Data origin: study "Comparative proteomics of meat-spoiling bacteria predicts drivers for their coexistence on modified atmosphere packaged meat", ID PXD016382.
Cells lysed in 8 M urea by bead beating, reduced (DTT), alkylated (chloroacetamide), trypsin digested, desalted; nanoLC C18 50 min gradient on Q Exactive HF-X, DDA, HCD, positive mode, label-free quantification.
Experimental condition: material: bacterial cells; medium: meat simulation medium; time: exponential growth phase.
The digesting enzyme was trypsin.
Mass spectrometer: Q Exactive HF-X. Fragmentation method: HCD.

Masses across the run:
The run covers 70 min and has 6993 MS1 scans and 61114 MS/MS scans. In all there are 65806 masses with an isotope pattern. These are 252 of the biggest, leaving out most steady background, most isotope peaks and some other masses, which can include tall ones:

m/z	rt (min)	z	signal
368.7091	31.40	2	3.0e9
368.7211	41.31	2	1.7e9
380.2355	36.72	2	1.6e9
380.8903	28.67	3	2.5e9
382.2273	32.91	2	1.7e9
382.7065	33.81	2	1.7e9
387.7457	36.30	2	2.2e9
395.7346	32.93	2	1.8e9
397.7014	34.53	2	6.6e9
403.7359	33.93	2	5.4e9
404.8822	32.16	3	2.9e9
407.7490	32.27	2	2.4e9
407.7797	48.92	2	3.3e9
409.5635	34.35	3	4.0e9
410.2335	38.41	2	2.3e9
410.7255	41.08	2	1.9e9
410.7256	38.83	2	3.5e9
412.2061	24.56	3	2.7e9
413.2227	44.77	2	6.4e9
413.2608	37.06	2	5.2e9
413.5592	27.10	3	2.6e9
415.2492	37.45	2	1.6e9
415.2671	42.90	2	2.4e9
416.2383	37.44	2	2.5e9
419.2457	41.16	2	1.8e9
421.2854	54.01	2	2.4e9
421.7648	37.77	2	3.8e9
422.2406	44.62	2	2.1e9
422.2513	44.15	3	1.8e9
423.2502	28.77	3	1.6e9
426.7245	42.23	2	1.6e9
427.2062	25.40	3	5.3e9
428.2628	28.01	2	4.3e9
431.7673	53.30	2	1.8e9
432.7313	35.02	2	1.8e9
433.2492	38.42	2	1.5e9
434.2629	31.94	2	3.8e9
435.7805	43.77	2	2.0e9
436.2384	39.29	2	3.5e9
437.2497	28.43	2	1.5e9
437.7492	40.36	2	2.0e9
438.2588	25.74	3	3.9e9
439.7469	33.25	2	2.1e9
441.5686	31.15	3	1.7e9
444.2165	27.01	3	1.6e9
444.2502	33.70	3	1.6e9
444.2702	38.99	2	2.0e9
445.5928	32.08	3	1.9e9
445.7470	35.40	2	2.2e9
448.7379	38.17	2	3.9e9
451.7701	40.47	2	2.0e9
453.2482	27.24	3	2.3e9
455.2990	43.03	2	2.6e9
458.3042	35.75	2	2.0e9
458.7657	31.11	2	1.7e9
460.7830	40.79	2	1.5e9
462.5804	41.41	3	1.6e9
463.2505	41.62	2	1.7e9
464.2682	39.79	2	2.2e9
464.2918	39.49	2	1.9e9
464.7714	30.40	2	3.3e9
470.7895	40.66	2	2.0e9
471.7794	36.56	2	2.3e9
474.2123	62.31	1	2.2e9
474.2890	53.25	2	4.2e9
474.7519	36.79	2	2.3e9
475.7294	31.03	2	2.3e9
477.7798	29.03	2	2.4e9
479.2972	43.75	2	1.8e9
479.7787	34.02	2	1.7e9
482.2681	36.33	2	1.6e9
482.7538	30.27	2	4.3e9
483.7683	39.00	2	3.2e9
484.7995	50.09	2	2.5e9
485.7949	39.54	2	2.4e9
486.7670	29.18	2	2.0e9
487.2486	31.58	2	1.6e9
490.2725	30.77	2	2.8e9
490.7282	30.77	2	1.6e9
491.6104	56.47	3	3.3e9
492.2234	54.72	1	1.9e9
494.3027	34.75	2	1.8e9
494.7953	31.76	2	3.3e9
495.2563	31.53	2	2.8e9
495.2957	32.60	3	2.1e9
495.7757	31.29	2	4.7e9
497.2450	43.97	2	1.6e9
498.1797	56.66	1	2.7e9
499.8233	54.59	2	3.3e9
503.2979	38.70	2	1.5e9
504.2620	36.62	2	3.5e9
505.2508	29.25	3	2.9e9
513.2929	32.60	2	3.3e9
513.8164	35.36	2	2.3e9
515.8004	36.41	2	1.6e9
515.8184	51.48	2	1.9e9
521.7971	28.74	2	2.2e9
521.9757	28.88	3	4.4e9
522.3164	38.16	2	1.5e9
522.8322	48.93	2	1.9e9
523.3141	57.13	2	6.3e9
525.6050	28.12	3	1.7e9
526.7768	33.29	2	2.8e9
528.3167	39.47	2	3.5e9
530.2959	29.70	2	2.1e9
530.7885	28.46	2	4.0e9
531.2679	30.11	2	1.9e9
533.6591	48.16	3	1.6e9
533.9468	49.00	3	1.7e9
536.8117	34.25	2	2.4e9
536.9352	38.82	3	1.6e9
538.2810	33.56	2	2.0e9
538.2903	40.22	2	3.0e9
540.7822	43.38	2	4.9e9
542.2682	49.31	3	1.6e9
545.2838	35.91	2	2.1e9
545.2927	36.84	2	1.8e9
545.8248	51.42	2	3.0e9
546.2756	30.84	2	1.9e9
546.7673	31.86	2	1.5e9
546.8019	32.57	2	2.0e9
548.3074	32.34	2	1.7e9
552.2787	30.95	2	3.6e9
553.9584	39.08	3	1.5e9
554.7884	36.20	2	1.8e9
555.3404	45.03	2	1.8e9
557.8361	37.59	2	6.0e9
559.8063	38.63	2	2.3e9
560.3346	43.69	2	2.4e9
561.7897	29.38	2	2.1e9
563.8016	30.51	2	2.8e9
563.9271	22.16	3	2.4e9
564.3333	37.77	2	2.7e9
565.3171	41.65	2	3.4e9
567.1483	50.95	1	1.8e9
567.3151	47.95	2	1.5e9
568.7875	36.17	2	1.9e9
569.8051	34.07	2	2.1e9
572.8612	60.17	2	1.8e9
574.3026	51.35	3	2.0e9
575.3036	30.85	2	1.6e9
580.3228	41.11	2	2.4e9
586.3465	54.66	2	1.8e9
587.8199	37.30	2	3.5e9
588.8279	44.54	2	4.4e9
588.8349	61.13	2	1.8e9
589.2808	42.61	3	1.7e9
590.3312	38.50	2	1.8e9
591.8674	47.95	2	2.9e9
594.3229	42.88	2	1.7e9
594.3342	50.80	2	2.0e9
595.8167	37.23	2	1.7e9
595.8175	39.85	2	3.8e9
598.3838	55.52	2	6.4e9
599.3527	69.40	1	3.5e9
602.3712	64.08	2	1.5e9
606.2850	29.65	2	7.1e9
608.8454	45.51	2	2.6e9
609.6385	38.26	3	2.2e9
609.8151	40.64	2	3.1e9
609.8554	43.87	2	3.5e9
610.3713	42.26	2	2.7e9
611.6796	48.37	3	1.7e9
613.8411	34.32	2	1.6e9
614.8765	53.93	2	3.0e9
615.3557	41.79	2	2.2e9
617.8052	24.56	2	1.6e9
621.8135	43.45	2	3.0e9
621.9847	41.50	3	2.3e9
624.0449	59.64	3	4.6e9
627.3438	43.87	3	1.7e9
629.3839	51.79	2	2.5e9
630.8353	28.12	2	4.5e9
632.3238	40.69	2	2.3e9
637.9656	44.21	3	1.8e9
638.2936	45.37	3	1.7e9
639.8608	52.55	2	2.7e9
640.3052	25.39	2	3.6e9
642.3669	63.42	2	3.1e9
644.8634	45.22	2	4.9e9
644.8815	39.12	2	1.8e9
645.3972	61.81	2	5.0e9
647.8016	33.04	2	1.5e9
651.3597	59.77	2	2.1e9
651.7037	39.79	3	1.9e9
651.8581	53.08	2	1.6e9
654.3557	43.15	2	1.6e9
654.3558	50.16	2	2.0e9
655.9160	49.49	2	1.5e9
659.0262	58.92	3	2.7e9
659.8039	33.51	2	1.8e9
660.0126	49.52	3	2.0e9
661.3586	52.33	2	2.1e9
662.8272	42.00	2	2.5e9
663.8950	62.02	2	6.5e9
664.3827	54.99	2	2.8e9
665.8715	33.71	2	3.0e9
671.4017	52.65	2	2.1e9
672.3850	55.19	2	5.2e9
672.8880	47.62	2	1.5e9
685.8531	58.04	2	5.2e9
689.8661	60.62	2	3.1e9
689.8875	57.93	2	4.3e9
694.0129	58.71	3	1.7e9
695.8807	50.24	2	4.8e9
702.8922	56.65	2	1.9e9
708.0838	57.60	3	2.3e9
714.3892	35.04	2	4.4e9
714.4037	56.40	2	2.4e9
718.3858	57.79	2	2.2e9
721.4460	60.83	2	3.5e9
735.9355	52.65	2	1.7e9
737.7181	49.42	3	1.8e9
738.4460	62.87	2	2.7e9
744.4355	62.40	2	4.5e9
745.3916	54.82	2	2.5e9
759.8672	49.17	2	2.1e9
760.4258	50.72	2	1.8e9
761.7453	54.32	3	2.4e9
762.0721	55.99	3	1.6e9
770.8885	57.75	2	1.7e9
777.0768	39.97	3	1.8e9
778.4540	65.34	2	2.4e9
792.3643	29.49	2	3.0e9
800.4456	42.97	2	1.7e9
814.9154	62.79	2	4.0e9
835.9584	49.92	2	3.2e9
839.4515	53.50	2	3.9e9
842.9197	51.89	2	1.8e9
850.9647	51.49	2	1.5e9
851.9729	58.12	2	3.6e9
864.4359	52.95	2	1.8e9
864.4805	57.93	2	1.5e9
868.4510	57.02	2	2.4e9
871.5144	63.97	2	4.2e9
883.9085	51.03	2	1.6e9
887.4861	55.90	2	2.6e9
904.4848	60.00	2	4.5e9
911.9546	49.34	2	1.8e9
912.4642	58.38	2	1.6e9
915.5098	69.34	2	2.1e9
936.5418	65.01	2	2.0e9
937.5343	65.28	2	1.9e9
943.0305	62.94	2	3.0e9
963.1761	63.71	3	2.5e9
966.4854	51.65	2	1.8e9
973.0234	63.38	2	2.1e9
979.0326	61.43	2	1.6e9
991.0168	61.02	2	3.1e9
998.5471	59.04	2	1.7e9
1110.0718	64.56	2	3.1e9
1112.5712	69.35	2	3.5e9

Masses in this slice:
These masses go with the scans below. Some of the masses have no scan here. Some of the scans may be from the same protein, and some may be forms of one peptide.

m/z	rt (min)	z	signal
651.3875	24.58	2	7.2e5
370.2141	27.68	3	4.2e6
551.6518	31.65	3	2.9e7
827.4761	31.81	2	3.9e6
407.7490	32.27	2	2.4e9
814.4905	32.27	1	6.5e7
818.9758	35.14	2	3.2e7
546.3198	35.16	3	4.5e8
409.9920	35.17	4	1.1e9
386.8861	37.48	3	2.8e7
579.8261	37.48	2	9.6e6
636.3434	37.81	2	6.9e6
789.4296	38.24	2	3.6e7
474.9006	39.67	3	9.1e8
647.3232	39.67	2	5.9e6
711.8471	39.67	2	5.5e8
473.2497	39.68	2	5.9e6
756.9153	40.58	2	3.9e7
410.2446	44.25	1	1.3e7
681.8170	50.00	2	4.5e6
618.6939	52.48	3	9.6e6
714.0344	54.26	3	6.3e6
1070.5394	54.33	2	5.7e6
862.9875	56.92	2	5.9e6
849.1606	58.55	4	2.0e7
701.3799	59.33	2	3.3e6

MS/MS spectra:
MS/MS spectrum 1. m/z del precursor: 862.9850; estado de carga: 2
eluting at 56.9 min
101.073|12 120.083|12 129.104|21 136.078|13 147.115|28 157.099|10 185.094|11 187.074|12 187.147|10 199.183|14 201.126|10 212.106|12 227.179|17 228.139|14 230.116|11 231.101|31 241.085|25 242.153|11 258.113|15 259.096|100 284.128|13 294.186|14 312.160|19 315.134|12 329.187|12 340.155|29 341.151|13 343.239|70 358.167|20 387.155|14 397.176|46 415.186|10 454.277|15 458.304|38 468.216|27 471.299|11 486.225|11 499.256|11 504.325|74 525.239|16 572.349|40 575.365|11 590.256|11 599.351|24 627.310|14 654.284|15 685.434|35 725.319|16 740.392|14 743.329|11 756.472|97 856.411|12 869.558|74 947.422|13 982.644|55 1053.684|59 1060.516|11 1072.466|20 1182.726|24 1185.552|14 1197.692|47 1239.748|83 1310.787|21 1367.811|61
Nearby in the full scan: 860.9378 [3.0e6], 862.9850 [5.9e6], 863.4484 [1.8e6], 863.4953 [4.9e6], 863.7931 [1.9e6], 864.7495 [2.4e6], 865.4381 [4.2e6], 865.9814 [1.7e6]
Fragment matches: 147.115 (y1 +K), 343.239 (y3 +PV), 471.299 (y4 +Q), 572.349 (y5 +T), 685.434 (y6 +L), 756.472 (y7 +A), 869.558 (y8 +I), 982.644 (y9 +L), 1053.684 (y10 +A), 1182.726 (y11 +E), 1239.748 (y12 +G), 1310.787 (y13 +A), 1367.811 (y14 +G), 259.096 (b2 +EE), 358.167 (b3 +V), 415.186 (b4 +G), 486.225 (b5 +A), 743.329 (b8 +GEA), 856.411 (b9 +L), 129.104 (y1-H2O), 454.277 (y4-NH3), 241.085 (b2-H2O), 340.155 (b3-H2O), 397.176 (b4-H2O), 468.216 (b5-H2O), 525.239 (b6-H2O), 654.284 (b7-H2O), 725.319 (b8-H2O), 231.101 (a2), 157.099 (internal VG), 187.074 (internal GE), 199.183 (internal LI-CO), 212.106 (internal TQ-H2O), 227.179 (internal LI), 228.139 (internal VGA), 230.116 (internal TQ), 258.113 (internal AGE), 315.134 (internal GAGE), 101.073 (Imm-Q)
Possible peptides:
- EEVGAGEALIALTQPVK (prob. 99%)
Protein: protein-N(pi)-phosphohistidine--sucrose phosphotransferase (CKN69_04525, A0A7Z8CZB0)

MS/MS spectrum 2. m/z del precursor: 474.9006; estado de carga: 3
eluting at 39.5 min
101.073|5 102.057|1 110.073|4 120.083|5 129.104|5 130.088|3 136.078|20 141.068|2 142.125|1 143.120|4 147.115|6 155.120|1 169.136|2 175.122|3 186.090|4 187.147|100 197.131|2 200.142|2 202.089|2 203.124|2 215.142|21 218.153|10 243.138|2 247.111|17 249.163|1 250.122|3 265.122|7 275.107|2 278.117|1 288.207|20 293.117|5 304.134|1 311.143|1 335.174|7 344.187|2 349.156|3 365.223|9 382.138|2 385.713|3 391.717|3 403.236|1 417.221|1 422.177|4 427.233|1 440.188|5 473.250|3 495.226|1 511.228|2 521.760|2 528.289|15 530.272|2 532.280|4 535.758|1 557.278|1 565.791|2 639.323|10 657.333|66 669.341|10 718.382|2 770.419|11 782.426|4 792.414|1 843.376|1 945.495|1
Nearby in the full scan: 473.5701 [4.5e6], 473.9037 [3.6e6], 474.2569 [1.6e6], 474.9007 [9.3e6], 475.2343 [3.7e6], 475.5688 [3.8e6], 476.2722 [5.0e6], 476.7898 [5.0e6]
Fragment matches: 175.122 (y1 +R), 288.207 (y2 +L), 403.236 (y3 +D), 532.280 (y4 +E), 669.341 (y5 +H), 335.174 (y5 2+), 782.426 (y6 +L), 391.717 (y6 2+), 945.495 (y7 +Y), 473.250 (y7 2+), 530.272 (y8 2+ +N), 565.791 (y9 2+ +A), 293.117 (b2 +EY), 521.760 (y8-NH3 2+), 557.278 (y9-NH3 2+), 275.107 (b2-H2O), 102.057 (a1), 265.122 (a2), 349.156 (internal YAN), 495.226 (internal LHED), 110.073 (Imm-H), 136.078 (Imm-Y)
Possible peptides:
- EYANYLHEDLR (prob. 99%)
Protein: Small ribosomal subunit protein uS3 (rpsC, A0A2R7ZUJ7)

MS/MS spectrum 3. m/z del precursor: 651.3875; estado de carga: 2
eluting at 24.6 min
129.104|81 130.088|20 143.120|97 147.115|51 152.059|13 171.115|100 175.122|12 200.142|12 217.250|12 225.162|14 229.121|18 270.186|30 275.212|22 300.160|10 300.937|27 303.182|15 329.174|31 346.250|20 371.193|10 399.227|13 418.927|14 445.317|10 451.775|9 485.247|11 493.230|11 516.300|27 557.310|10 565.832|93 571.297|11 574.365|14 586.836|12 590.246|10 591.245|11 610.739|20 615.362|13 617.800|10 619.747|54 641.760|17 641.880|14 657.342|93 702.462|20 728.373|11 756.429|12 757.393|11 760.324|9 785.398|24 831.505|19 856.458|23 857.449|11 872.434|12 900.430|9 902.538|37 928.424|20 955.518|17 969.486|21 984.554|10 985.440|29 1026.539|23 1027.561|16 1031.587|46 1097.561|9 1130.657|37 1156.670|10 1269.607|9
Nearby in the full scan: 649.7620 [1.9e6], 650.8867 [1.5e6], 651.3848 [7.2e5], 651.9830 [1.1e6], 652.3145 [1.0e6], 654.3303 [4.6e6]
Fragment matches: none
Possible peptides: unidentified

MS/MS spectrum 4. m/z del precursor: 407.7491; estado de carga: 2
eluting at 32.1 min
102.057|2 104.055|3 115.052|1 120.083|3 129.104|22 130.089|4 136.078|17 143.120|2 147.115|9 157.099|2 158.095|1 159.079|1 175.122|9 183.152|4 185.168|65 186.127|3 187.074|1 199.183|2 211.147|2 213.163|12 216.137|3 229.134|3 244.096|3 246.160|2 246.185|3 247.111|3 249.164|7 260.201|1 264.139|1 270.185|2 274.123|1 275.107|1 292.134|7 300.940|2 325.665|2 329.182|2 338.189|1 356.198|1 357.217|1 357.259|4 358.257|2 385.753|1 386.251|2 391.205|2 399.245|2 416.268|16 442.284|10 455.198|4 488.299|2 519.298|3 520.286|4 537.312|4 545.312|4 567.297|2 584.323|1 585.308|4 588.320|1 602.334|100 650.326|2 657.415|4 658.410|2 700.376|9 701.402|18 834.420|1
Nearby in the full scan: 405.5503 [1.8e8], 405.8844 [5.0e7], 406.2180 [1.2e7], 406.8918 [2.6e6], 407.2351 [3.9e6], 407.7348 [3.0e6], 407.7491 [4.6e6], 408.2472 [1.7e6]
Fragment matches: 175.122 (y1 +R), 246.160 (y2 +A), 416.268 (y4 +GI), 545.312 (y5 +E), 602.334 (y6 +G), 701.402 (y7 +V), 213.163 (b2 +LV), 270.185 (b3 +G), 158.095 (y1-NH3), 229.134 (y2-NH3), 399.245 (y4-NH3), 584.323 (y6-H2O), 585.308 (y6-NH3), 185.168 (a2), 129.104 (internal VG-CO), 157.099 (internal VG), 159.079 (internal GE-CO), 187.074 (internal GE), 244.096 (internal GEG), 102.057 (Imm-E)
Possible peptides:
- LVGEGIAR (prob. 99%)
Protein: Small ribosomal subunit protein uS3 (rpsC, A0A2R7ZUJ7)

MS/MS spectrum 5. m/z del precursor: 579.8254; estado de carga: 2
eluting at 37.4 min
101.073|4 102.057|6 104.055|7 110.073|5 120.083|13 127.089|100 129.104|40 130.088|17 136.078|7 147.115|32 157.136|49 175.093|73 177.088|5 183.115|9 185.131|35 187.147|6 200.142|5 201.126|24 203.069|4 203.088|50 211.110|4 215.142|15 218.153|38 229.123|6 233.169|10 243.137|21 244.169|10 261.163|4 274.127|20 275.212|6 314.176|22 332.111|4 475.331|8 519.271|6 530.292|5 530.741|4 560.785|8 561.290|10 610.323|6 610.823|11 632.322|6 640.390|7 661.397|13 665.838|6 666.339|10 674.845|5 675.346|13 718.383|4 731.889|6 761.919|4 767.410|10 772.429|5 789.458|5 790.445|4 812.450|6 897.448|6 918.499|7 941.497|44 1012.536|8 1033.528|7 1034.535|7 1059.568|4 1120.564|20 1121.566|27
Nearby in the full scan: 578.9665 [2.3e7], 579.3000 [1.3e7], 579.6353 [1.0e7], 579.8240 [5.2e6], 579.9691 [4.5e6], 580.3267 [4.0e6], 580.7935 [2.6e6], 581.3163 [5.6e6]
Fragment matches: 147.115 (y1 +K), 218.153 (y2 +A), 1059.568 (y9), 530.292 (y9 2+), 640.390 (b6), 941.497 (b8 +WD), 1012.536 (b9 +A), 130.088 (y1-NH3), 200.142 (y2-H2O), 201.126 (y2-NH3), 129.104 (a2)
Possible peptides:
- VGVIRDWDAK (prob. 90%)
Protein: Small ribosomal subunit protein uS3 (rpsC, A0A2R7ZUJ7)
Probable co-eluting peptide: AMAIEVSDEQGESLKK (3+, m/z 578.97): 203.088 (b2), 274.127 (b3), 275.212 (y2), 475.331 (y4), 661.397 (y6), 789.458 (y7), 918.499 (y8), 1033.528 (y9), 1120.564 (y10)

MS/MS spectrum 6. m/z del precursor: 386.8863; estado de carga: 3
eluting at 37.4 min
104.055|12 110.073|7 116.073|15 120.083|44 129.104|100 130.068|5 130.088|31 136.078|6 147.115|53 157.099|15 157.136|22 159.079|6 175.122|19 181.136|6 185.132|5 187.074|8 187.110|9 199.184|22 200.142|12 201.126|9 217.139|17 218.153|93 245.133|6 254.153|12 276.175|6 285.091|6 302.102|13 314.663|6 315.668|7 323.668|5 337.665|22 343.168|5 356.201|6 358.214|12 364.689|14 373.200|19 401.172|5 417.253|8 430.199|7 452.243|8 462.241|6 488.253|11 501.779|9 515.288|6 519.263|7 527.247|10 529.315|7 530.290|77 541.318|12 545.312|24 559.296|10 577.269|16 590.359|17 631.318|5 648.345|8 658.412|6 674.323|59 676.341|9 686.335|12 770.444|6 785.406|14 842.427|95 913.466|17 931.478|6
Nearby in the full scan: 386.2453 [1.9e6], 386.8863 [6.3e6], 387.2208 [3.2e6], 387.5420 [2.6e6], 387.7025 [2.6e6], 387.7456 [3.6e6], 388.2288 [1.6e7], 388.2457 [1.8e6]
Same neutral mass as scan 5, at another charge and at about the same time. The peaks in common include scan 5's y1, y2 and y9 2+.
Fragment matches: 147.115 (y1 +K), 218.153 (y2 +A), 519.263 (y4 +WD), 452.243 (y7 2+ +IRD), 501.779 (y8 2+ +V), 530.290 (y9 2+ +G), 157.099 (b2 +VG), 130.088 (y1-NH3), 200.142 (y2-H2O), 201.126 (y2-NH3), 129.104 (a2)
Possible peptides:
- VGVIRDWDAK (prob. 99%)
Protein: Small ribosomal subunit protein uS3 (rpsC, A0A2R7ZUJ7)

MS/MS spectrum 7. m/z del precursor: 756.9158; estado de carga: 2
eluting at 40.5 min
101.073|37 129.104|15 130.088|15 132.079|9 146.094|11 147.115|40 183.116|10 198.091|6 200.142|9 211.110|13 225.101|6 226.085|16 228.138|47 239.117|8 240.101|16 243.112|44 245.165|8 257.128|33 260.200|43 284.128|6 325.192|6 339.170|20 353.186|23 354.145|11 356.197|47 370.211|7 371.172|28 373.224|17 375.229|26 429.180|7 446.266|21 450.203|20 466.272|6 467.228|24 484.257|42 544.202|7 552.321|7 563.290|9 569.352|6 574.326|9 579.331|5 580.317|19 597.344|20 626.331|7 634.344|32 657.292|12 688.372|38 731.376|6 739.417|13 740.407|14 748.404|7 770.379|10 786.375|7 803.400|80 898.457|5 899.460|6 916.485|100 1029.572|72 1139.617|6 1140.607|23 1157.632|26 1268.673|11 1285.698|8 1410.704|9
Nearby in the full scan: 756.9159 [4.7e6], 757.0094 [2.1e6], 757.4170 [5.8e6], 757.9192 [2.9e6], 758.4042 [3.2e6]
Fragment matches: 147.115 (y1 +K), 260.200 (y2 +I), 375.229 (y3 +D), 446.266 (y4 +A), 574.326 (y5 +Q), 688.372 (y6 +N), 803.400 (y7 +D), 916.485 (y8 +L), 1029.572 (y9 +L), 1157.632 (y10 +Q), 1285.698 (y11 +Q), 228.138 (b2 +IN), 356.197 (b3 +Q), 484.257 (b4 +Q), 597.344 (b5 +L), 129.104 (y1-H2O), 130.088 (y1-NH3), 786.375 (y7-NH3), 899.460 (y8-NH3), 1139.617 (y10-H2O), 1140.607 (y10-NH3), 1268.673 (y11-NH3), 634.344 (y11-H2O 2+), 211.110 (b2-NH3), 339.170 (b3-NH3), 467.228 (b4-NH3), 579.331 (b5-H2O), 580.317 (b5-NH3), 200.142 (a2), 569.352 (a5), 748.404 (prec-NH3 2+), 243.112 (internal NQ), 257.128 (internal QQ), 370.211 (internal QQL), 371.172 (internal NQQ), 429.180 (internal DNQA), 101.073 (Imm-Q)
Possible peptides:
- INQQLLDNQADIK (prob. 99%)
Protein: protein-N(pi)-phosphohistidine--sucrose phosphotransferase (CKN69_04525, A0A7Z8CZB0)

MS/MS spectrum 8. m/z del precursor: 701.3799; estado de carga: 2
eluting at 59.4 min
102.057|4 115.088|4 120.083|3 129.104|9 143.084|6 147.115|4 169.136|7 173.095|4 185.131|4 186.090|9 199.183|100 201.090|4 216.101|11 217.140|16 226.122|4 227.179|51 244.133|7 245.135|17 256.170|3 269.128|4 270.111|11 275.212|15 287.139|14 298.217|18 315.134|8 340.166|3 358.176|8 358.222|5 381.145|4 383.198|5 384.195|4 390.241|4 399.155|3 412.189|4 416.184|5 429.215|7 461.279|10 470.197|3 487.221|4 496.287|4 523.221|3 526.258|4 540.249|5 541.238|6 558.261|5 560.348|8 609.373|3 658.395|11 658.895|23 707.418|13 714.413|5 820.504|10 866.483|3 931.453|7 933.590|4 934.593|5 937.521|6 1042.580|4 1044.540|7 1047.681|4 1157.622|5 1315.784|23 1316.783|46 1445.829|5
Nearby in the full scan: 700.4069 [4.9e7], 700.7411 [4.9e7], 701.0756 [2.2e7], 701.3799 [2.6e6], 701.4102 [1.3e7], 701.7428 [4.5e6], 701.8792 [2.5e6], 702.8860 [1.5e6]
Fragment matches: 147.115 (y1 +K), 526.258 (y4 +YES), 931.453 (y7 +YEL), 1044.540 (y8 +L), 1157.622 (y9 +I), 245.135 (b2 +IM), 358.222 (b3 +I), 129.104 (y1-H2O), 217.140 (a2), 102.057 (Imm-E)
Possible peptides:
- IMILYELYESK (prob. 90%)
Protein: Transcriptional regulator (CKN69_03330, A0A2R7ZR09)

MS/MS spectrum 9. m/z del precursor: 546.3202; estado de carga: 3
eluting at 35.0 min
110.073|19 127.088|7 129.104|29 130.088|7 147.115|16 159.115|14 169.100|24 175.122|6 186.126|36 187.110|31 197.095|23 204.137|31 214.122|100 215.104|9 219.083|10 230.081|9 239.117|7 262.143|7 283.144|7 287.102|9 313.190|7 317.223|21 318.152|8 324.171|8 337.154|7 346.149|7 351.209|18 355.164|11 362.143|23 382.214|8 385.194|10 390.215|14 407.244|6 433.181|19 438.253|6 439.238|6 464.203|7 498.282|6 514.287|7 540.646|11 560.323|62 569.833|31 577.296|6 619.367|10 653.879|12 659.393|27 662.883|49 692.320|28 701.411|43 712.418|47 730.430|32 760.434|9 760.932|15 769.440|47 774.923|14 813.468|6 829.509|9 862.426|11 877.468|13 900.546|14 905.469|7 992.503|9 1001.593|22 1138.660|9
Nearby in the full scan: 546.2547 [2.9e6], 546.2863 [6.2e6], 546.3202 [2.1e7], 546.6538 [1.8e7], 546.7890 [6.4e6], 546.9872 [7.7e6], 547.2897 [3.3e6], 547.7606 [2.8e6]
Fragment matches: 147.115 (y1 +K), 204.137 (y2 +G), 317.223 (y3 +I), 159.115 (y3 2+), 701.411 (y7), 351.209 (y7 2+), 829.509 (y8 +K), 900.546 (y9 +A), 1001.593 (y10 +T), 1138.660 (y11 +H), 569.833 (y11 2+), 619.367 (y12 2+ +V), 662.883 (y13 2+ +S), 712.418 (y14 2+ +V), 769.440 (y15 2+ +N), 214.122 (b2 +VN), 313.190 (b3 +V), 129.104 (y1-H2O), 130.088 (y1-NH3), 187.110 (y2-NH3), 653.879 (y13-H2O 2+), 760.434 (y15-H2O 2+), 760.932 (y15-NH3 2+), 197.095 (b2-NH3), 382.214 (b4-H2O), 186.126 (a2), 540.646 (prec-NH3 3+), 239.117 (internal HT), 324.171 (internal SVH), 385.194 (internal PGMV), 438.253 (internal HTAK), 498.282 (internal PGMVI), 110.073 (Imm-H)
Possible peptides:
- VNVSVHTAKPGMVIGK (prob. 99%)
Protein: Small ribosomal subunit protein uS3 (rpsC, A0A2R7ZUJ7)
Probable co-eluting peptide: DVM(ox)AVGISQR (2+, m/z 546.29): 175.122 (y1), 215.104 (b2), 362.143 (b3), 390.215 (y3), 433.181 (b4), 560.323 (y5), 659.393 (y6), 730.430 (y7), 877.468 (y8)

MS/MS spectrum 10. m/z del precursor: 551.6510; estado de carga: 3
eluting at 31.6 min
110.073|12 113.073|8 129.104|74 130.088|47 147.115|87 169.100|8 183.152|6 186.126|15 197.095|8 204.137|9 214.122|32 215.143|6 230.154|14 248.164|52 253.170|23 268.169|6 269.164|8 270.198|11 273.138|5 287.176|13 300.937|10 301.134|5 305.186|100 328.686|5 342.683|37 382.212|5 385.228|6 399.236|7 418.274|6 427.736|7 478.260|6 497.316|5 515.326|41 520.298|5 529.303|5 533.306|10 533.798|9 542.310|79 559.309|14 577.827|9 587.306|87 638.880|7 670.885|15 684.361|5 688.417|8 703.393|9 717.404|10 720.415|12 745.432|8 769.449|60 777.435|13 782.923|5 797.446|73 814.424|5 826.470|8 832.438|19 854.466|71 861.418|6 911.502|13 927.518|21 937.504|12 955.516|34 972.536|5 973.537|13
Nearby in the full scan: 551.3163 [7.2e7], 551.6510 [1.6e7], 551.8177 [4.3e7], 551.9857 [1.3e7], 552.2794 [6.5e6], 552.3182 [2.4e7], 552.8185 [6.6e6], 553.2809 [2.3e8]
Relative to scan 9, this peptide measures about 15.99 Da heavier. Shared peaks include that scan's b2, y1 and y2. Moved by the same mass, divided by the ion's charge: scan 9's y7 to 717.404, y11 2+ to 577.827, y13 2+ to 670.885, y14 2+ to 720.415, y15 2+ to 777.435.
Fragment matches: 147.115 (y1 +K), 204.137 (y2 +G), 717.404 (y7), 577.827 (y11 2+), 670.885 (y13 2+ +SV), 720.415 (y14 2+ +V), 777.435 (y15 2+ +N), 214.122 (b2 +VN), 129.104 (y1-H2O), 130.088 (y1-NH3), 638.880 (y13-CH4SO 2+), 688.417 (y14-CH4SO 2+), 745.432 (y15-CH4SO 2+), 197.095 (b2-NH3), 382.212 (b4-H2O), 186.126 (a2), 110.073 (Imm-H)
Possible peptides:
- VNVSVHTAKPGM(ox)VIGK (prob. 90%)
Protein: Small ribosomal subunit protein uS3 (rpsC, A0A2R7ZUJ7)

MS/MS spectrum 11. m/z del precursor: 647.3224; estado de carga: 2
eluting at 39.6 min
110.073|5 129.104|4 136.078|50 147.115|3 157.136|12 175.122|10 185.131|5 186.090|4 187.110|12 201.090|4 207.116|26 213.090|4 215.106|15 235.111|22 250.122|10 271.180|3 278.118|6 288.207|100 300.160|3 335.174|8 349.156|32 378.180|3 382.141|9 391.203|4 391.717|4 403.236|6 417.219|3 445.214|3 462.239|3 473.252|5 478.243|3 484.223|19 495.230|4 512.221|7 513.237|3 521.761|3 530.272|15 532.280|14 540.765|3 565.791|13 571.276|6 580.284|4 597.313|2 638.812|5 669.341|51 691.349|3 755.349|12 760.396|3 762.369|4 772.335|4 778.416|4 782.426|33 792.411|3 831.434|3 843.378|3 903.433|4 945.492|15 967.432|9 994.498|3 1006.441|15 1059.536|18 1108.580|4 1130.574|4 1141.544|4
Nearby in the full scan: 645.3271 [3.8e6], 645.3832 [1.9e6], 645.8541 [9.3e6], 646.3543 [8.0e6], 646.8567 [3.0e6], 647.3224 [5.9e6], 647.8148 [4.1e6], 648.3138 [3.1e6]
Against scan 2, this peptide measures about 129.05 Da lighter. The two peak together, so the shorter may have broken off the longer in the ion source. Shared peaks include scan 2's y5, y5 2+, y6, y6 2+, y7, y7 2+, y8 2+ and y9 2+.
Fragment matches: 175.122 (y1 +R), 288.207 (y2 +L), 403.236 (y3 +D), 532.280 (y4 +E), 669.341 (y5 +H), 335.174 (y5 2+), 782.426 (y6 +L), 391.717 (y6 2+), 945.492 (y7 +Y), 473.252 (y7 2+), 1059.536 (y8 +N), 530.272 (y8 2+), 1130.574 (y9 +A), 565.791 (y9 2+), 235.111 (b2 +YA), 349.156 (b3 +N), 512.221 (b4 +Y), 762.369 (b6 +LH), 1006.441 (b8 +ED), 271.180 (y2-NH3), 521.761 (y8-NH3 2+), 207.116 (a2), 484.223 (a4), 638.812 (prec-NH3 2+), 186.090 (internal AN), 250.122 (internal NY-CO), 278.118 (internal NY), 382.141 (internal HED), 391.203 (internal NYL), 462.239 (internal ANYL), 495.230 (internal LHED), 110.073 (Imm-H), 136.078 (Imm-Y)
Possible peptides:
- YANYLHEDLR (prob. 99%)
Protein: Small ribosomal subunit protein uS3 (rpsC, A0A2R7ZUJ7)

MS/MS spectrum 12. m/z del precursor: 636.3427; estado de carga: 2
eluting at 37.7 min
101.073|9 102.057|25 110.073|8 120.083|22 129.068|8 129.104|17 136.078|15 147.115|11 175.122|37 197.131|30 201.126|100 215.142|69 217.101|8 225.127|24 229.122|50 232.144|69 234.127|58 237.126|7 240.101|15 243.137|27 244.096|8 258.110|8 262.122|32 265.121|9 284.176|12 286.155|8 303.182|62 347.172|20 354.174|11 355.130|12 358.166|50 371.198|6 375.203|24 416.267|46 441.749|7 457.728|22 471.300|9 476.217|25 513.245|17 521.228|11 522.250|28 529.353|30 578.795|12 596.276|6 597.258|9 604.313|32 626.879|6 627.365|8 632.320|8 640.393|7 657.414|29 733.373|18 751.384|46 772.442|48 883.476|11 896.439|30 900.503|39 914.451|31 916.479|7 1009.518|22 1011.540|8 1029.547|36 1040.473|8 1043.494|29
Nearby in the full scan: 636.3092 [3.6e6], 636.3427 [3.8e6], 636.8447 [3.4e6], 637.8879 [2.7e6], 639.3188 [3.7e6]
Fragment matches: 175.122 (y1 +R), 303.182 (y2 +Q), 416.267 (y3 +I), 529.353 (y4 +L), 657.414 (y5 +Q), 772.442 (y6 +D), 900.503 (y7 +Q), 1029.547 (y8 +E), 243.137 (b2 +EL), 286.155 (y2-NH3), 640.393 (y5-NH3), 883.476 (y7-NH3), 441.749 (y7-H2O 2+), 1011.540 (y8-H2O), 225.127 (b2-H2O), 354.174 (b3-H2O), 597.258 (b5-H2O), 102.057 (a1), 215.142 (a2), 371.198 (internal LEQ), 101.073 (Imm-Q)
Possible peptides:
- ELEQDQLIQR (prob. 99%)
Protein: Transcriptional regulator (CKN69_03330, A0A2R7ZR09)
Probable co-eluting peptide: NFLYTANYHK (2+, m/z 635.82): 147.115 (y1), 262.122 (b2), 284.176 (y2), 632.320 (y5), 733.373 (y6), 896.439 (y7), 1009.518 (y8)

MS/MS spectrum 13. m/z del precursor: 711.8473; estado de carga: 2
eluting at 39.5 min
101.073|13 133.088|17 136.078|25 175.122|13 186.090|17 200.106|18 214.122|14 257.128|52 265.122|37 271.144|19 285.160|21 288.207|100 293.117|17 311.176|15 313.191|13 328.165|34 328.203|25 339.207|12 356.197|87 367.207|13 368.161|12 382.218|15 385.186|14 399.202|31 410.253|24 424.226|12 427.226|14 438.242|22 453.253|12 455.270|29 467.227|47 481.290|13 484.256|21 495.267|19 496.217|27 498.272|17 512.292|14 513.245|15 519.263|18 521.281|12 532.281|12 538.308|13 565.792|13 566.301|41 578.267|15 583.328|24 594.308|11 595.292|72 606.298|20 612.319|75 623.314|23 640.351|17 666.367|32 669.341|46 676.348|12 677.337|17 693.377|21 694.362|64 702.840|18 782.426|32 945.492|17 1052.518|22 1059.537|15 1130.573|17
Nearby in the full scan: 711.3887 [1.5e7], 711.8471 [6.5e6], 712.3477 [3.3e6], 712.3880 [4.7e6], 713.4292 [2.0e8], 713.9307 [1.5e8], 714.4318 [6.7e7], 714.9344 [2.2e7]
Same neutral mass as scan 2, at another charge and at about the same time. Recurring here: scan 2's b2, y1, y2, y4, y5, y6, y7 and y9 2+.
Fragment matches: 175.122 (y1 +R), 288.207 (y2 +L), 532.281 (y4 +ED), 669.341 (y5 +H), 782.426 (y6 +L), 945.492 (y7 +Y), 1059.537 (y8 +N), 1130.573 (y9 +A), 565.792 (y9 2+), 293.117 (b2 +EY), 265.122 (a2), 702.840 (prec-H2O 2+), 136.078 (Imm-Y)
Possible peptides:
- EYANYLHEDLR (prob. 98%)
Protein: Small ribosomal subunit protein uS3 (rpsC, A0A2R7ZUJ7)

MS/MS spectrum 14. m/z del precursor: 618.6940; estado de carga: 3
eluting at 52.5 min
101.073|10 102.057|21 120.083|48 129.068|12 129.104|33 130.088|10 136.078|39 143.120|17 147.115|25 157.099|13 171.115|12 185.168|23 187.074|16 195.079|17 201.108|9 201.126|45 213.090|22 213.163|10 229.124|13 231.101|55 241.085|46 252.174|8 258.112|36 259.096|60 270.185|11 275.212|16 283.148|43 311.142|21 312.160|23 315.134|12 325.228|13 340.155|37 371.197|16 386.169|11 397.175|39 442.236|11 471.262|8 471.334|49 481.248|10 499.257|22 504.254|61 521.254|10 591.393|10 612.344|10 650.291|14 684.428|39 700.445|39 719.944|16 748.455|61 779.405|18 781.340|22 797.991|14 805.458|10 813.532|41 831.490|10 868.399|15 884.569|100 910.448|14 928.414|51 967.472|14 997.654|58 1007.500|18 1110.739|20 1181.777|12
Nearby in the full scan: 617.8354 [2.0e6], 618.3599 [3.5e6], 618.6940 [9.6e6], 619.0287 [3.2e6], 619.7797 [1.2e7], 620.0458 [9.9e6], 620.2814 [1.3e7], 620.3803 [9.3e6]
Fragment matches: 147.115 (y1 +K), 275.212 (y2 +K), 471.334 (y4 +PV), 700.445 (y6 +TQ), 813.532 (y7 +L), 884.569 (y8 +A), 997.654 (y9 +I), 1110.739 (y10 +L), 1181.777 (y11 +A), 591.393 (y11 2+), 684.428 (y13 2+ +GE), 719.944 (y14 2+ +A), 748.455 (y15 2+ +G), 797.991 (y16 2+ +V), 259.096 (b2 +EE), 129.104 (y1-H2O), 130.088 (y1-NH3), 241.085 (b2-H2O), 340.155 (b3-H2O), 397.175 (b4-H2O), 102.057 (a1), 231.101 (a2), 129.068 (internal GA), 157.099 (internal VG), 187.074 (internal GE), 258.112 (internal AGE), 315.134 (internal GAGE), 325.228 (internal PVK), 371.197 (internal GEAL), 101.073 (Imm-Q)
Possible peptides:
- EEVGAGEALIALTQPVKK at M+1 (prob. 99%)
Protein: protein-N(pi)-phosphohistidine--sucrose phosphotransferase (CKN69_04525, A0A7Z8CZB0)

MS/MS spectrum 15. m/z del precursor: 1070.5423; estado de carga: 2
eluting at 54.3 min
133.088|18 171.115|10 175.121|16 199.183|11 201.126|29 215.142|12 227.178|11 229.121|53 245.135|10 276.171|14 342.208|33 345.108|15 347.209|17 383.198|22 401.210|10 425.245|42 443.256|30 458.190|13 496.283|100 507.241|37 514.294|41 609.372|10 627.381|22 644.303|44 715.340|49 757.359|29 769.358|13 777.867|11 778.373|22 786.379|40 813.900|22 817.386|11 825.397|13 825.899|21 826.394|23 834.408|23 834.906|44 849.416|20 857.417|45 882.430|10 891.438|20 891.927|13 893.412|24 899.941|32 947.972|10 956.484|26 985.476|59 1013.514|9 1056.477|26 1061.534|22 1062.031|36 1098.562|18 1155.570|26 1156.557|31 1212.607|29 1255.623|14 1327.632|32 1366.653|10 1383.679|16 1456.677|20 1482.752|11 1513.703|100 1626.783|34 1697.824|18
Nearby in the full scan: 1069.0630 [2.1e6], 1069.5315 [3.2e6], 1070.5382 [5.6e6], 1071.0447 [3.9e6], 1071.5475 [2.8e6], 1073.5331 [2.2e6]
Fragment matches: 175.121 (y1 +R), 276.171 (y2 +T), 347.209 (y3 +A), 507.241 (y4 +C(cam)), 644.303 (y5 +H), 715.340 (y6 +A), 786.379 (y7 +A), 857.417 (y8 +A), 985.476 (y9 +Q), 1098.562 (y10 +I), 1212.607 (y11 +N), 1327.632 (y12 +D), 1456.677 (y13 +E), 1513.703 (y14 +G), 757.359 (y14 2+), 1626.783 (y15 +L), 813.900 (y15 2+), 1697.824 (y16 +A), 849.416 (y16 2+), 899.941 (y17 2+ +T), 956.484 (y18 2+ +L), 229.121 (b2 +DI), 342.208 (b3 +L), 443.256 (b4 +T), 514.294 (b5 +A), 627.381 (b6 +L), 769.358 (y7-NH3), 947.972 (y18-NH3 2+), 425.245 (b4-H2O), 496.283 (b5-H2O), 609.372 (b6-H2O), 201.126 (a2), 1061.534 (prec-H2O 2+), 1062.031 (prec-NH3 2+), 171.115 (internal LG), 199.183 (internal IL-CO), 215.142 (internal LT), 227.178 (internal IL)
Possible peptides:
- DILTALGEDNIQAAAHC(cam)ATR (prob. 99%)
Protein: protein-N(pi)-phosphohistidine--sucrose phosphotransferase (CKN69_04525, A0A7Z8CZB0)

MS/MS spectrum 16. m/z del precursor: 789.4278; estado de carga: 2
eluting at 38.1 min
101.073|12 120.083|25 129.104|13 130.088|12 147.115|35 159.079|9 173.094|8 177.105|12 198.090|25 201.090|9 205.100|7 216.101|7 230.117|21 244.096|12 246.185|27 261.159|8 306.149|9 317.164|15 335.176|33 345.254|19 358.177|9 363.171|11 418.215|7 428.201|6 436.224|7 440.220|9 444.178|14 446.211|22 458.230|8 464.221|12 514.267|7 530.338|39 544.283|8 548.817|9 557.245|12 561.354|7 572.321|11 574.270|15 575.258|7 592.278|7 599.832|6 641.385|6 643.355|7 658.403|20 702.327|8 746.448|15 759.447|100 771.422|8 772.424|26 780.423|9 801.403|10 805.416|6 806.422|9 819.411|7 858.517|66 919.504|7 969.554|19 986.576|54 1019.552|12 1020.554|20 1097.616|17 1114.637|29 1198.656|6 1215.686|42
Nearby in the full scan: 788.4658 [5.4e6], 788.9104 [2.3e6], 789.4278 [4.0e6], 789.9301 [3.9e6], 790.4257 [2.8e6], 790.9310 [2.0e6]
Fragment matches: 147.115 (y1 +K), 246.185 (y2 +V), 345.254 (y3 +V), 530.338 (y5 +GQ), 658.403 (y6 +Q), 759.447 (y7 +T), 858.517 (y8 +V), 986.576 (y9 +Q), 1114.637 (y10 +Q), 1215.686 (y11 +T), 159.079 (b2 +GT), 216.101 (b3 +G), 363.171 (b4 +F), 464.221 (b5 +T), 592.278 (b6 +Q), 819.411 (b8 +QV), 129.104 (y1-H2O), 130.088 (y1-NH3), 969.554 (y9-NH3), 1097.616 (y10-NH3), 548.817 (y10-H2O 2+), 1198.656 (y11-NH3), 599.832 (y11-NH3 2+), 198.090 (b3-H2O), 446.211 (b5-H2O), 574.270 (b6-H2O), 575.258 (b6-NH3), 702.327 (b7-H2O), 801.403 (b8-H2O), 335.176 (a4), 436.224 (a5), 780.423 (prec-H2O 2+), 177.105 (internal GF-CO), 205.100 (internal GF), 230.117 (internal TQ), 306.149 (internal TGF), 358.177 (internal TQQ), 101.073 (Imm-Q), 120.083 (Imm-F)
Possible peptides:
- GTGFTQQVTQGQVVK (prob. 99%)
Protein: protein-N(pi)-phosphohistidine--sucrose phosphotransferase (CKN69_04525, A0A7Z8CZB0)

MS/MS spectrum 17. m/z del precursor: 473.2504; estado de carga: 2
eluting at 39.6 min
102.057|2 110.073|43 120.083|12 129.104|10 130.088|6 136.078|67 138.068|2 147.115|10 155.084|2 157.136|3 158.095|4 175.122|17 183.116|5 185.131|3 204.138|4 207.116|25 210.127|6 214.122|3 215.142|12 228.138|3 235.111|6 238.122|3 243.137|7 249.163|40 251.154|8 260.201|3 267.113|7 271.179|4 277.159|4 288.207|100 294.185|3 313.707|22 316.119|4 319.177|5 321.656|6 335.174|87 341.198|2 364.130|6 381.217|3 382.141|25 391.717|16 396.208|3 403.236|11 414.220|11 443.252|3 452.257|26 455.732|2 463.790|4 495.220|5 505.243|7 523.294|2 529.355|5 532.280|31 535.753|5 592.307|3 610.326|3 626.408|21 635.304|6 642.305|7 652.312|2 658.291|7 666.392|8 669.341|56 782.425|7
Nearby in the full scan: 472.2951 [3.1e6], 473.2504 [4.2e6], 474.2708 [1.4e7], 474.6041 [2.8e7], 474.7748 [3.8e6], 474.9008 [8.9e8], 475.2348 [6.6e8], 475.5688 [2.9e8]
Against scan 11, the neutral mass is about 348.14 Da lighter. The two peak together, so the shorter may have broken off the longer in the ion source. Recurring here: that scan's y1, y2, y3, y4, y5, y5 2+, y6 and y6 2+. Moved by the same mass: that scan's b6 to 414.220 (b3 here), b8 to 658.291 (b5 here).
Fragment matches: 175.122 (y1 +R), 288.207 (y2 +L), 403.236 (y3 +D), 532.280 (y4 +E), 669.341 (y5 +H), 335.174 (y5 2+), 782.425 (y6 +L), 391.717 (y6 2+), 277.159 (b2 +YL), 414.220 (b3 +H), 658.291 (b5 +ED), 158.095 (y1-NH3), 271.179 (y2-NH3), 652.312 (y5-NH3), 396.208 (b3-H2O), 249.163 (a2), 251.154 (internal LH), 267.113 (internal HE), 364.130 (internal HED-H2O), 382.141 (internal HED), 102.057 (Imm-E), 110.073 (Imm-H), 136.078 (Imm-Y)
Possible peptides:
- YLHEDLR (prob. 99%)
Protein: Small ribosomal subunit protein uS3 (rpsC, A0A2R7ZUJ7)

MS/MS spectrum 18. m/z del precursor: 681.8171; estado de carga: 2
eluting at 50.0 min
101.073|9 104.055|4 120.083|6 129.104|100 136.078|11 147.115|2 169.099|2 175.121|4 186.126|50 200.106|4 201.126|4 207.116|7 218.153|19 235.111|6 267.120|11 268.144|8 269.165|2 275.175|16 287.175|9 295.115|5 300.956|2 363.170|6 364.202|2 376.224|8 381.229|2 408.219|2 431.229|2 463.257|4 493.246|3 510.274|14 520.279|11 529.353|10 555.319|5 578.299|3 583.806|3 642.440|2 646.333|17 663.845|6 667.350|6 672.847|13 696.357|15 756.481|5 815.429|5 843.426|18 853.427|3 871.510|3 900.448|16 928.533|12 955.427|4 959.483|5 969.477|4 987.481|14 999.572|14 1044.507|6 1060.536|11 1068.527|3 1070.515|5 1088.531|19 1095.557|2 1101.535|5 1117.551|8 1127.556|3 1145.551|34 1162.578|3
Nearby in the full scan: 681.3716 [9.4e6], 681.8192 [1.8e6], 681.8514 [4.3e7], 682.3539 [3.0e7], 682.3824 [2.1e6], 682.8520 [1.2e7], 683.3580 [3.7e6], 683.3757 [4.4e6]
Fragment matches: 147.115 (y1 +K), 955.427 (y8), 295.115 (b2 +MY), 267.120 (a2), 104.055 (Imm-M), 120.083 (Imm-F), 136.078 (Imm-Y)
Possible peptides:
- MYLNEFDATMK (prob. 90%)
Protein: Transcriptional regulator (CKN69_03330, A0A2R7ZR09)

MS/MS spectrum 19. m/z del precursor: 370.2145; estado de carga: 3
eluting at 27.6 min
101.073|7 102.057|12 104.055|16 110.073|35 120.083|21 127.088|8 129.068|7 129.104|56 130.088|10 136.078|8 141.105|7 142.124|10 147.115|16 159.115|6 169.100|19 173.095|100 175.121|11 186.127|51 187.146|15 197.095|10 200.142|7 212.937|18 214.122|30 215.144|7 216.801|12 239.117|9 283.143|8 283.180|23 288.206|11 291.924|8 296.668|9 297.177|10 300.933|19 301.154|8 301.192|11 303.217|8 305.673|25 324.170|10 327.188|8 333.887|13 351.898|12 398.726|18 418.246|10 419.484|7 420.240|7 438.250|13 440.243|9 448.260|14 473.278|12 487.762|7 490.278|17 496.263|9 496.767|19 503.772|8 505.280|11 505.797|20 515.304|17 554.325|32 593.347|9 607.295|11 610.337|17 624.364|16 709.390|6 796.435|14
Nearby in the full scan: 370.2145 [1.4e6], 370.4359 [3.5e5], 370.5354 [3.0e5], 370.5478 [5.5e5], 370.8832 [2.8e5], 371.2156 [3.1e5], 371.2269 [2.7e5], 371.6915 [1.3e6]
Against scan 9, this peptide measures about 528.32 Da lighter. The peaks in common include scan 9's b2. Shifted by that mass, divided by the ion's charge: scan 9's y7 to 173.095 (y2 here), y8 to 301.192 (y3 here), y10 to 473.278 (y5 here), y11 to 610.337 (y6 here), y11 2+ to 305.673 (y6 2+ here).
Fragment matches: 173.095 (y2 +PG), 301.192 (y3 +K), 473.278 (y5 +TA), 610.337 (y6 +H), 305.673 (y6 2+), 796.435 (y8 +SV), 398.726 (y8 2+), 448.260 (y9 2+ +V), 505.280 (y10 2+ +N), 214.122 (b2 +VN), 283.180 (y3-H2O), 296.668 (y6-H2O 2+), 496.767 (y10-NH3 2+), 197.095 (b2-NH3), 186.127 (a2), 283.143 (internal NVS-H2O), 301.154 (internal NVS), 324.170 (internal SVH), 438.250 (internal HTAK), 110.073 (Imm-H)
Possible peptides:
- VNVSVHTAKPG (prob. 99%)
Protein: Small ribosomal subunit protein uS3 (rpsC, A0A2R7ZUJ7)

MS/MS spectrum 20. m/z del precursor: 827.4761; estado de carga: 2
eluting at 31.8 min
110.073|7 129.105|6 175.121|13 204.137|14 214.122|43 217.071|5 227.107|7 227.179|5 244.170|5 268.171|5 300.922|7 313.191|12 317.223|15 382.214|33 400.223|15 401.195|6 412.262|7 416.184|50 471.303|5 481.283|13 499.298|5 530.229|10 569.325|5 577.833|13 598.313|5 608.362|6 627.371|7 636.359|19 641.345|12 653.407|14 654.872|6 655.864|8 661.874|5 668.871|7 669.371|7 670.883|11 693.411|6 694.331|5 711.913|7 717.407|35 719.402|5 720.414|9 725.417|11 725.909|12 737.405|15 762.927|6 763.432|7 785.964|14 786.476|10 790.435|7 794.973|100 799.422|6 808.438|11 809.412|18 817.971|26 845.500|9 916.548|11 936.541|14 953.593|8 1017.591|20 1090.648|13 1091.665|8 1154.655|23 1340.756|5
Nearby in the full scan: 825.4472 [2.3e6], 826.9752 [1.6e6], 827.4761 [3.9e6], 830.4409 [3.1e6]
Fragment matches: 204.137 (y2 +GK), 317.223 (y3 +I), 717.407 (y7), 845.500 (y8 +K), 916.548 (y9 +A), 1017.591 (y10 +T), 1154.655 (y11 +H), 577.833 (y11 2+), 627.371 (y12 2+ +V), 1340.756 (y13 +S), 670.883 (y13 2+), 720.414 (y14 2+ +V), 214.122 (b2 +VN), 313.191 (b3 +V), 400.223 (b4 +S), 499.298 (b5 +V), 636.359 (b6 +H), 737.405 (b7 +T), 808.438 (b8 +A), 936.541 (b9 +K), 668.871 (b13 2+), 725.417 (b14 2+ +I), 129.105 (y1-H2O), 653.407 (y7-CH4SO), 953.593 (y10-CH4SO), 1090.648 (y11-CH4SO), 569.325 (y11-NH3 2+), 661.874 (y13-H2O 2+), 711.913 (y14-NH3 2+), 382.214 (b4-H2O), 481.283 (b5-H2O), 719.402 (b7-H2O), 790.435 (b8-H2O), 608.362 (a6), 794.973 (prec-CH4SO 2+), 817.971 (prec-H2O 2+), 401.195 (internal PGM(ox)V), 110.073 (Imm-H), 669.371 (b13 2+ iso1)
Possible peptides:
- VNVSVHTAKPGM(ox)VIGK at M+1 (prob. 80%)
- VNVSVHTAKP(ox)GMVIGK at M+1 (prob. 15%)
The fragments leave the site open.
Protein: Small ribosomal subunit protein uS3 (rpsC, A0A2R7ZUJ7)

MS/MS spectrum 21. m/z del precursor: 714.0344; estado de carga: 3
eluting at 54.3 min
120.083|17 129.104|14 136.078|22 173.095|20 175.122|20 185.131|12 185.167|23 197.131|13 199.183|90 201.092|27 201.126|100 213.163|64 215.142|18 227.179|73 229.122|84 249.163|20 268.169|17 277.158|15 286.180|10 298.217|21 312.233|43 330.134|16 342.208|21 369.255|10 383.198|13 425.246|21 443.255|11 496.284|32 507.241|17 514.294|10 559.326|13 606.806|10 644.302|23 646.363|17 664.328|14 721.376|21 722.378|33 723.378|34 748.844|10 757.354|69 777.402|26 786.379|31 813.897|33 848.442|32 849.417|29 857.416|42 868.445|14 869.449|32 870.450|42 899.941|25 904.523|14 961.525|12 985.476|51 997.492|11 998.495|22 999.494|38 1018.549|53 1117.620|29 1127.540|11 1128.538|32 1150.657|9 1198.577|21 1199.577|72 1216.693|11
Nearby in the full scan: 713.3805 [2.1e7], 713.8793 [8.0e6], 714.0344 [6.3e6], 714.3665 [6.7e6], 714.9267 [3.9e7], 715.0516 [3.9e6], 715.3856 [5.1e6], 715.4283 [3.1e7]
The same neutral mass as scan 15, in a different charge state and at about the same time. Shared peaks include scan 15's y5, y7, y8, y9, y14 2+, y15 2+, y16 2+ and y17 2+.
Fragment matches: 175.122 (y1 +R), 507.241 (y4 +C(cam)AT), 644.302 (y5 +H), 786.379 (y7 +AA), 857.416 (y8 +A), 985.476 (y9 +Q), 606.806 (y11 2+ +NI), 757.354 (y14 2+ +GED), 813.897 (y15 2+ +L), 849.417 (y16 2+ +A), 899.941 (y17 2+ +T), 229.122 (b2 +DI), 342.208 (b3 +L), 443.255 (b4 +T), 514.294 (b5 +A), 748.844 (y14-NH3 2+), 425.246 (b4-H2O), 496.284 (b5-H2O), 201.126 (a2), 268.169 (internal LTA-H2O), 286.180 (internal LTA)
Possible peptides:
- DILTALGEDNIQAAAHC(cam)ATR (prob. 90%)
Protein: protein-N(pi)-phosphohistidine--sucrose phosphotransferase (CKN69_04525, A0A7Z8CZB0)
Probable co-eluting peptide: VLVVGLAMSGVNAAK (2+, m/z 714.93): 213.163 (b2), 312.233 (b3), 559.326 (y6), 646.363 (y7), 777.402 (y8), 848.442 (y9), 961.525 (y10), 1018.549 (y11), 1117.620 (y12), 1216.693 (y13)

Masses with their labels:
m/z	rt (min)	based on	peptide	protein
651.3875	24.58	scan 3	unknown	-
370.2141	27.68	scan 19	VNVSVHTAKPG	rpsC
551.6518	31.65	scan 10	VNVSVHTAKPGM(ox)VIGK	rpsC
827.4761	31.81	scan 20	VNVSVHTAKPGM(ox)VIGK at M+1 (site uncertain)	rpsC
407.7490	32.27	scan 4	LVGEGIAR	rpsC
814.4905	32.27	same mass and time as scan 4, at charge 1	LVGEGIAR	rpsC
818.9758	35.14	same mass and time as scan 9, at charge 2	VNVSVHTAKPGMVIGK	rpsC
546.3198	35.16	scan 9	VNVSVHTAKPGMVIGK	rpsC
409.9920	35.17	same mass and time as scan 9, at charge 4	VNVSVHTAKPGMVIGK	rpsC
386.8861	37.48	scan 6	VGVIRDWDAK	rpsC
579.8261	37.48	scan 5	VGVIRDWDAK	rpsC
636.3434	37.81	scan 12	ELEQDQLIQR	Transcriptional regulator (A0A2R7ZR09)
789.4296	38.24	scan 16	GTGFTQQVTQGQVVK	protein-N(pi)-phosphohistidine--sucrose phosphotransferase (A0A7Z8CZB0)
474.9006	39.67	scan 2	EYANYLHEDLR	rpsC
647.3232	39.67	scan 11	YANYLHEDLR	rpsC
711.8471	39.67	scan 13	EYANYLHEDLR	rpsC
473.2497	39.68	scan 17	YLHEDLR	rpsC
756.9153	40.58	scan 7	INQQLLDNQADIK	protein-N(pi)-phosphohistidine--sucrose phosphotransferase (A0A7Z8CZB0)
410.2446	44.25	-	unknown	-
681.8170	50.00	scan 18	MYLNEFDATMK	Transcriptional regulator (A0A2R7ZR09)
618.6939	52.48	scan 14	EEVGAGEALIALTQPVKK at M+1	protein-N(pi)-phosphohistidine--sucrose phosphotransferase (A0A7Z8CZB0)
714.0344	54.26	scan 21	DILTALGEDNIQAAAHC(cam)ATR	protein-N(pi)-phosphohistidine--sucrose phosphotransferase (A0A7Z8CZB0)
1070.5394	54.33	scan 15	DILTALGEDNIQAAAHC(cam)ATR	protein-N(pi)-phosphohistidine--sucrose phosphotransferase (A0A7Z8CZB0)
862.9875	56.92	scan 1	EEVGAGEALIALTQPVK	protein-N(pi)-phosphohistidine--sucrose phosphotransferase (A0A7Z8CZB0)
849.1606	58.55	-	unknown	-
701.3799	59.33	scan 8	IMILYELYESK	Transcriptional regulator (A0A2R7ZR09)

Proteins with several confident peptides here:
- Scans 1, 7, 14, 15, 16 and 21: 5 peptides of protein-N(pi)-phosphohistidine--sucrose phosphotransferase (CKN69_04525, A0A7Z8CZB0). These scans cover residues 9-28, 39-51, 576-590 and 631-648 of its 650 residues.
- Scans 2, 4, 5, 6, 9, 10, 11, 13, 17, 19 and 20: 7 peptides of Small ribosomal subunit protein uS3 (rpsC, A0A2R7ZUJ7). These scans cover residues 12-21, 27-37, 63-78 and 114-121 of its 218 residues.
- Scans 8, 12 and 18: 3 peptides of Transcriptional regulator (CKN69_03330, A0A2R7ZR09). These scans cover residues 1-11, 19-29 and 54-63 of its 112 residues.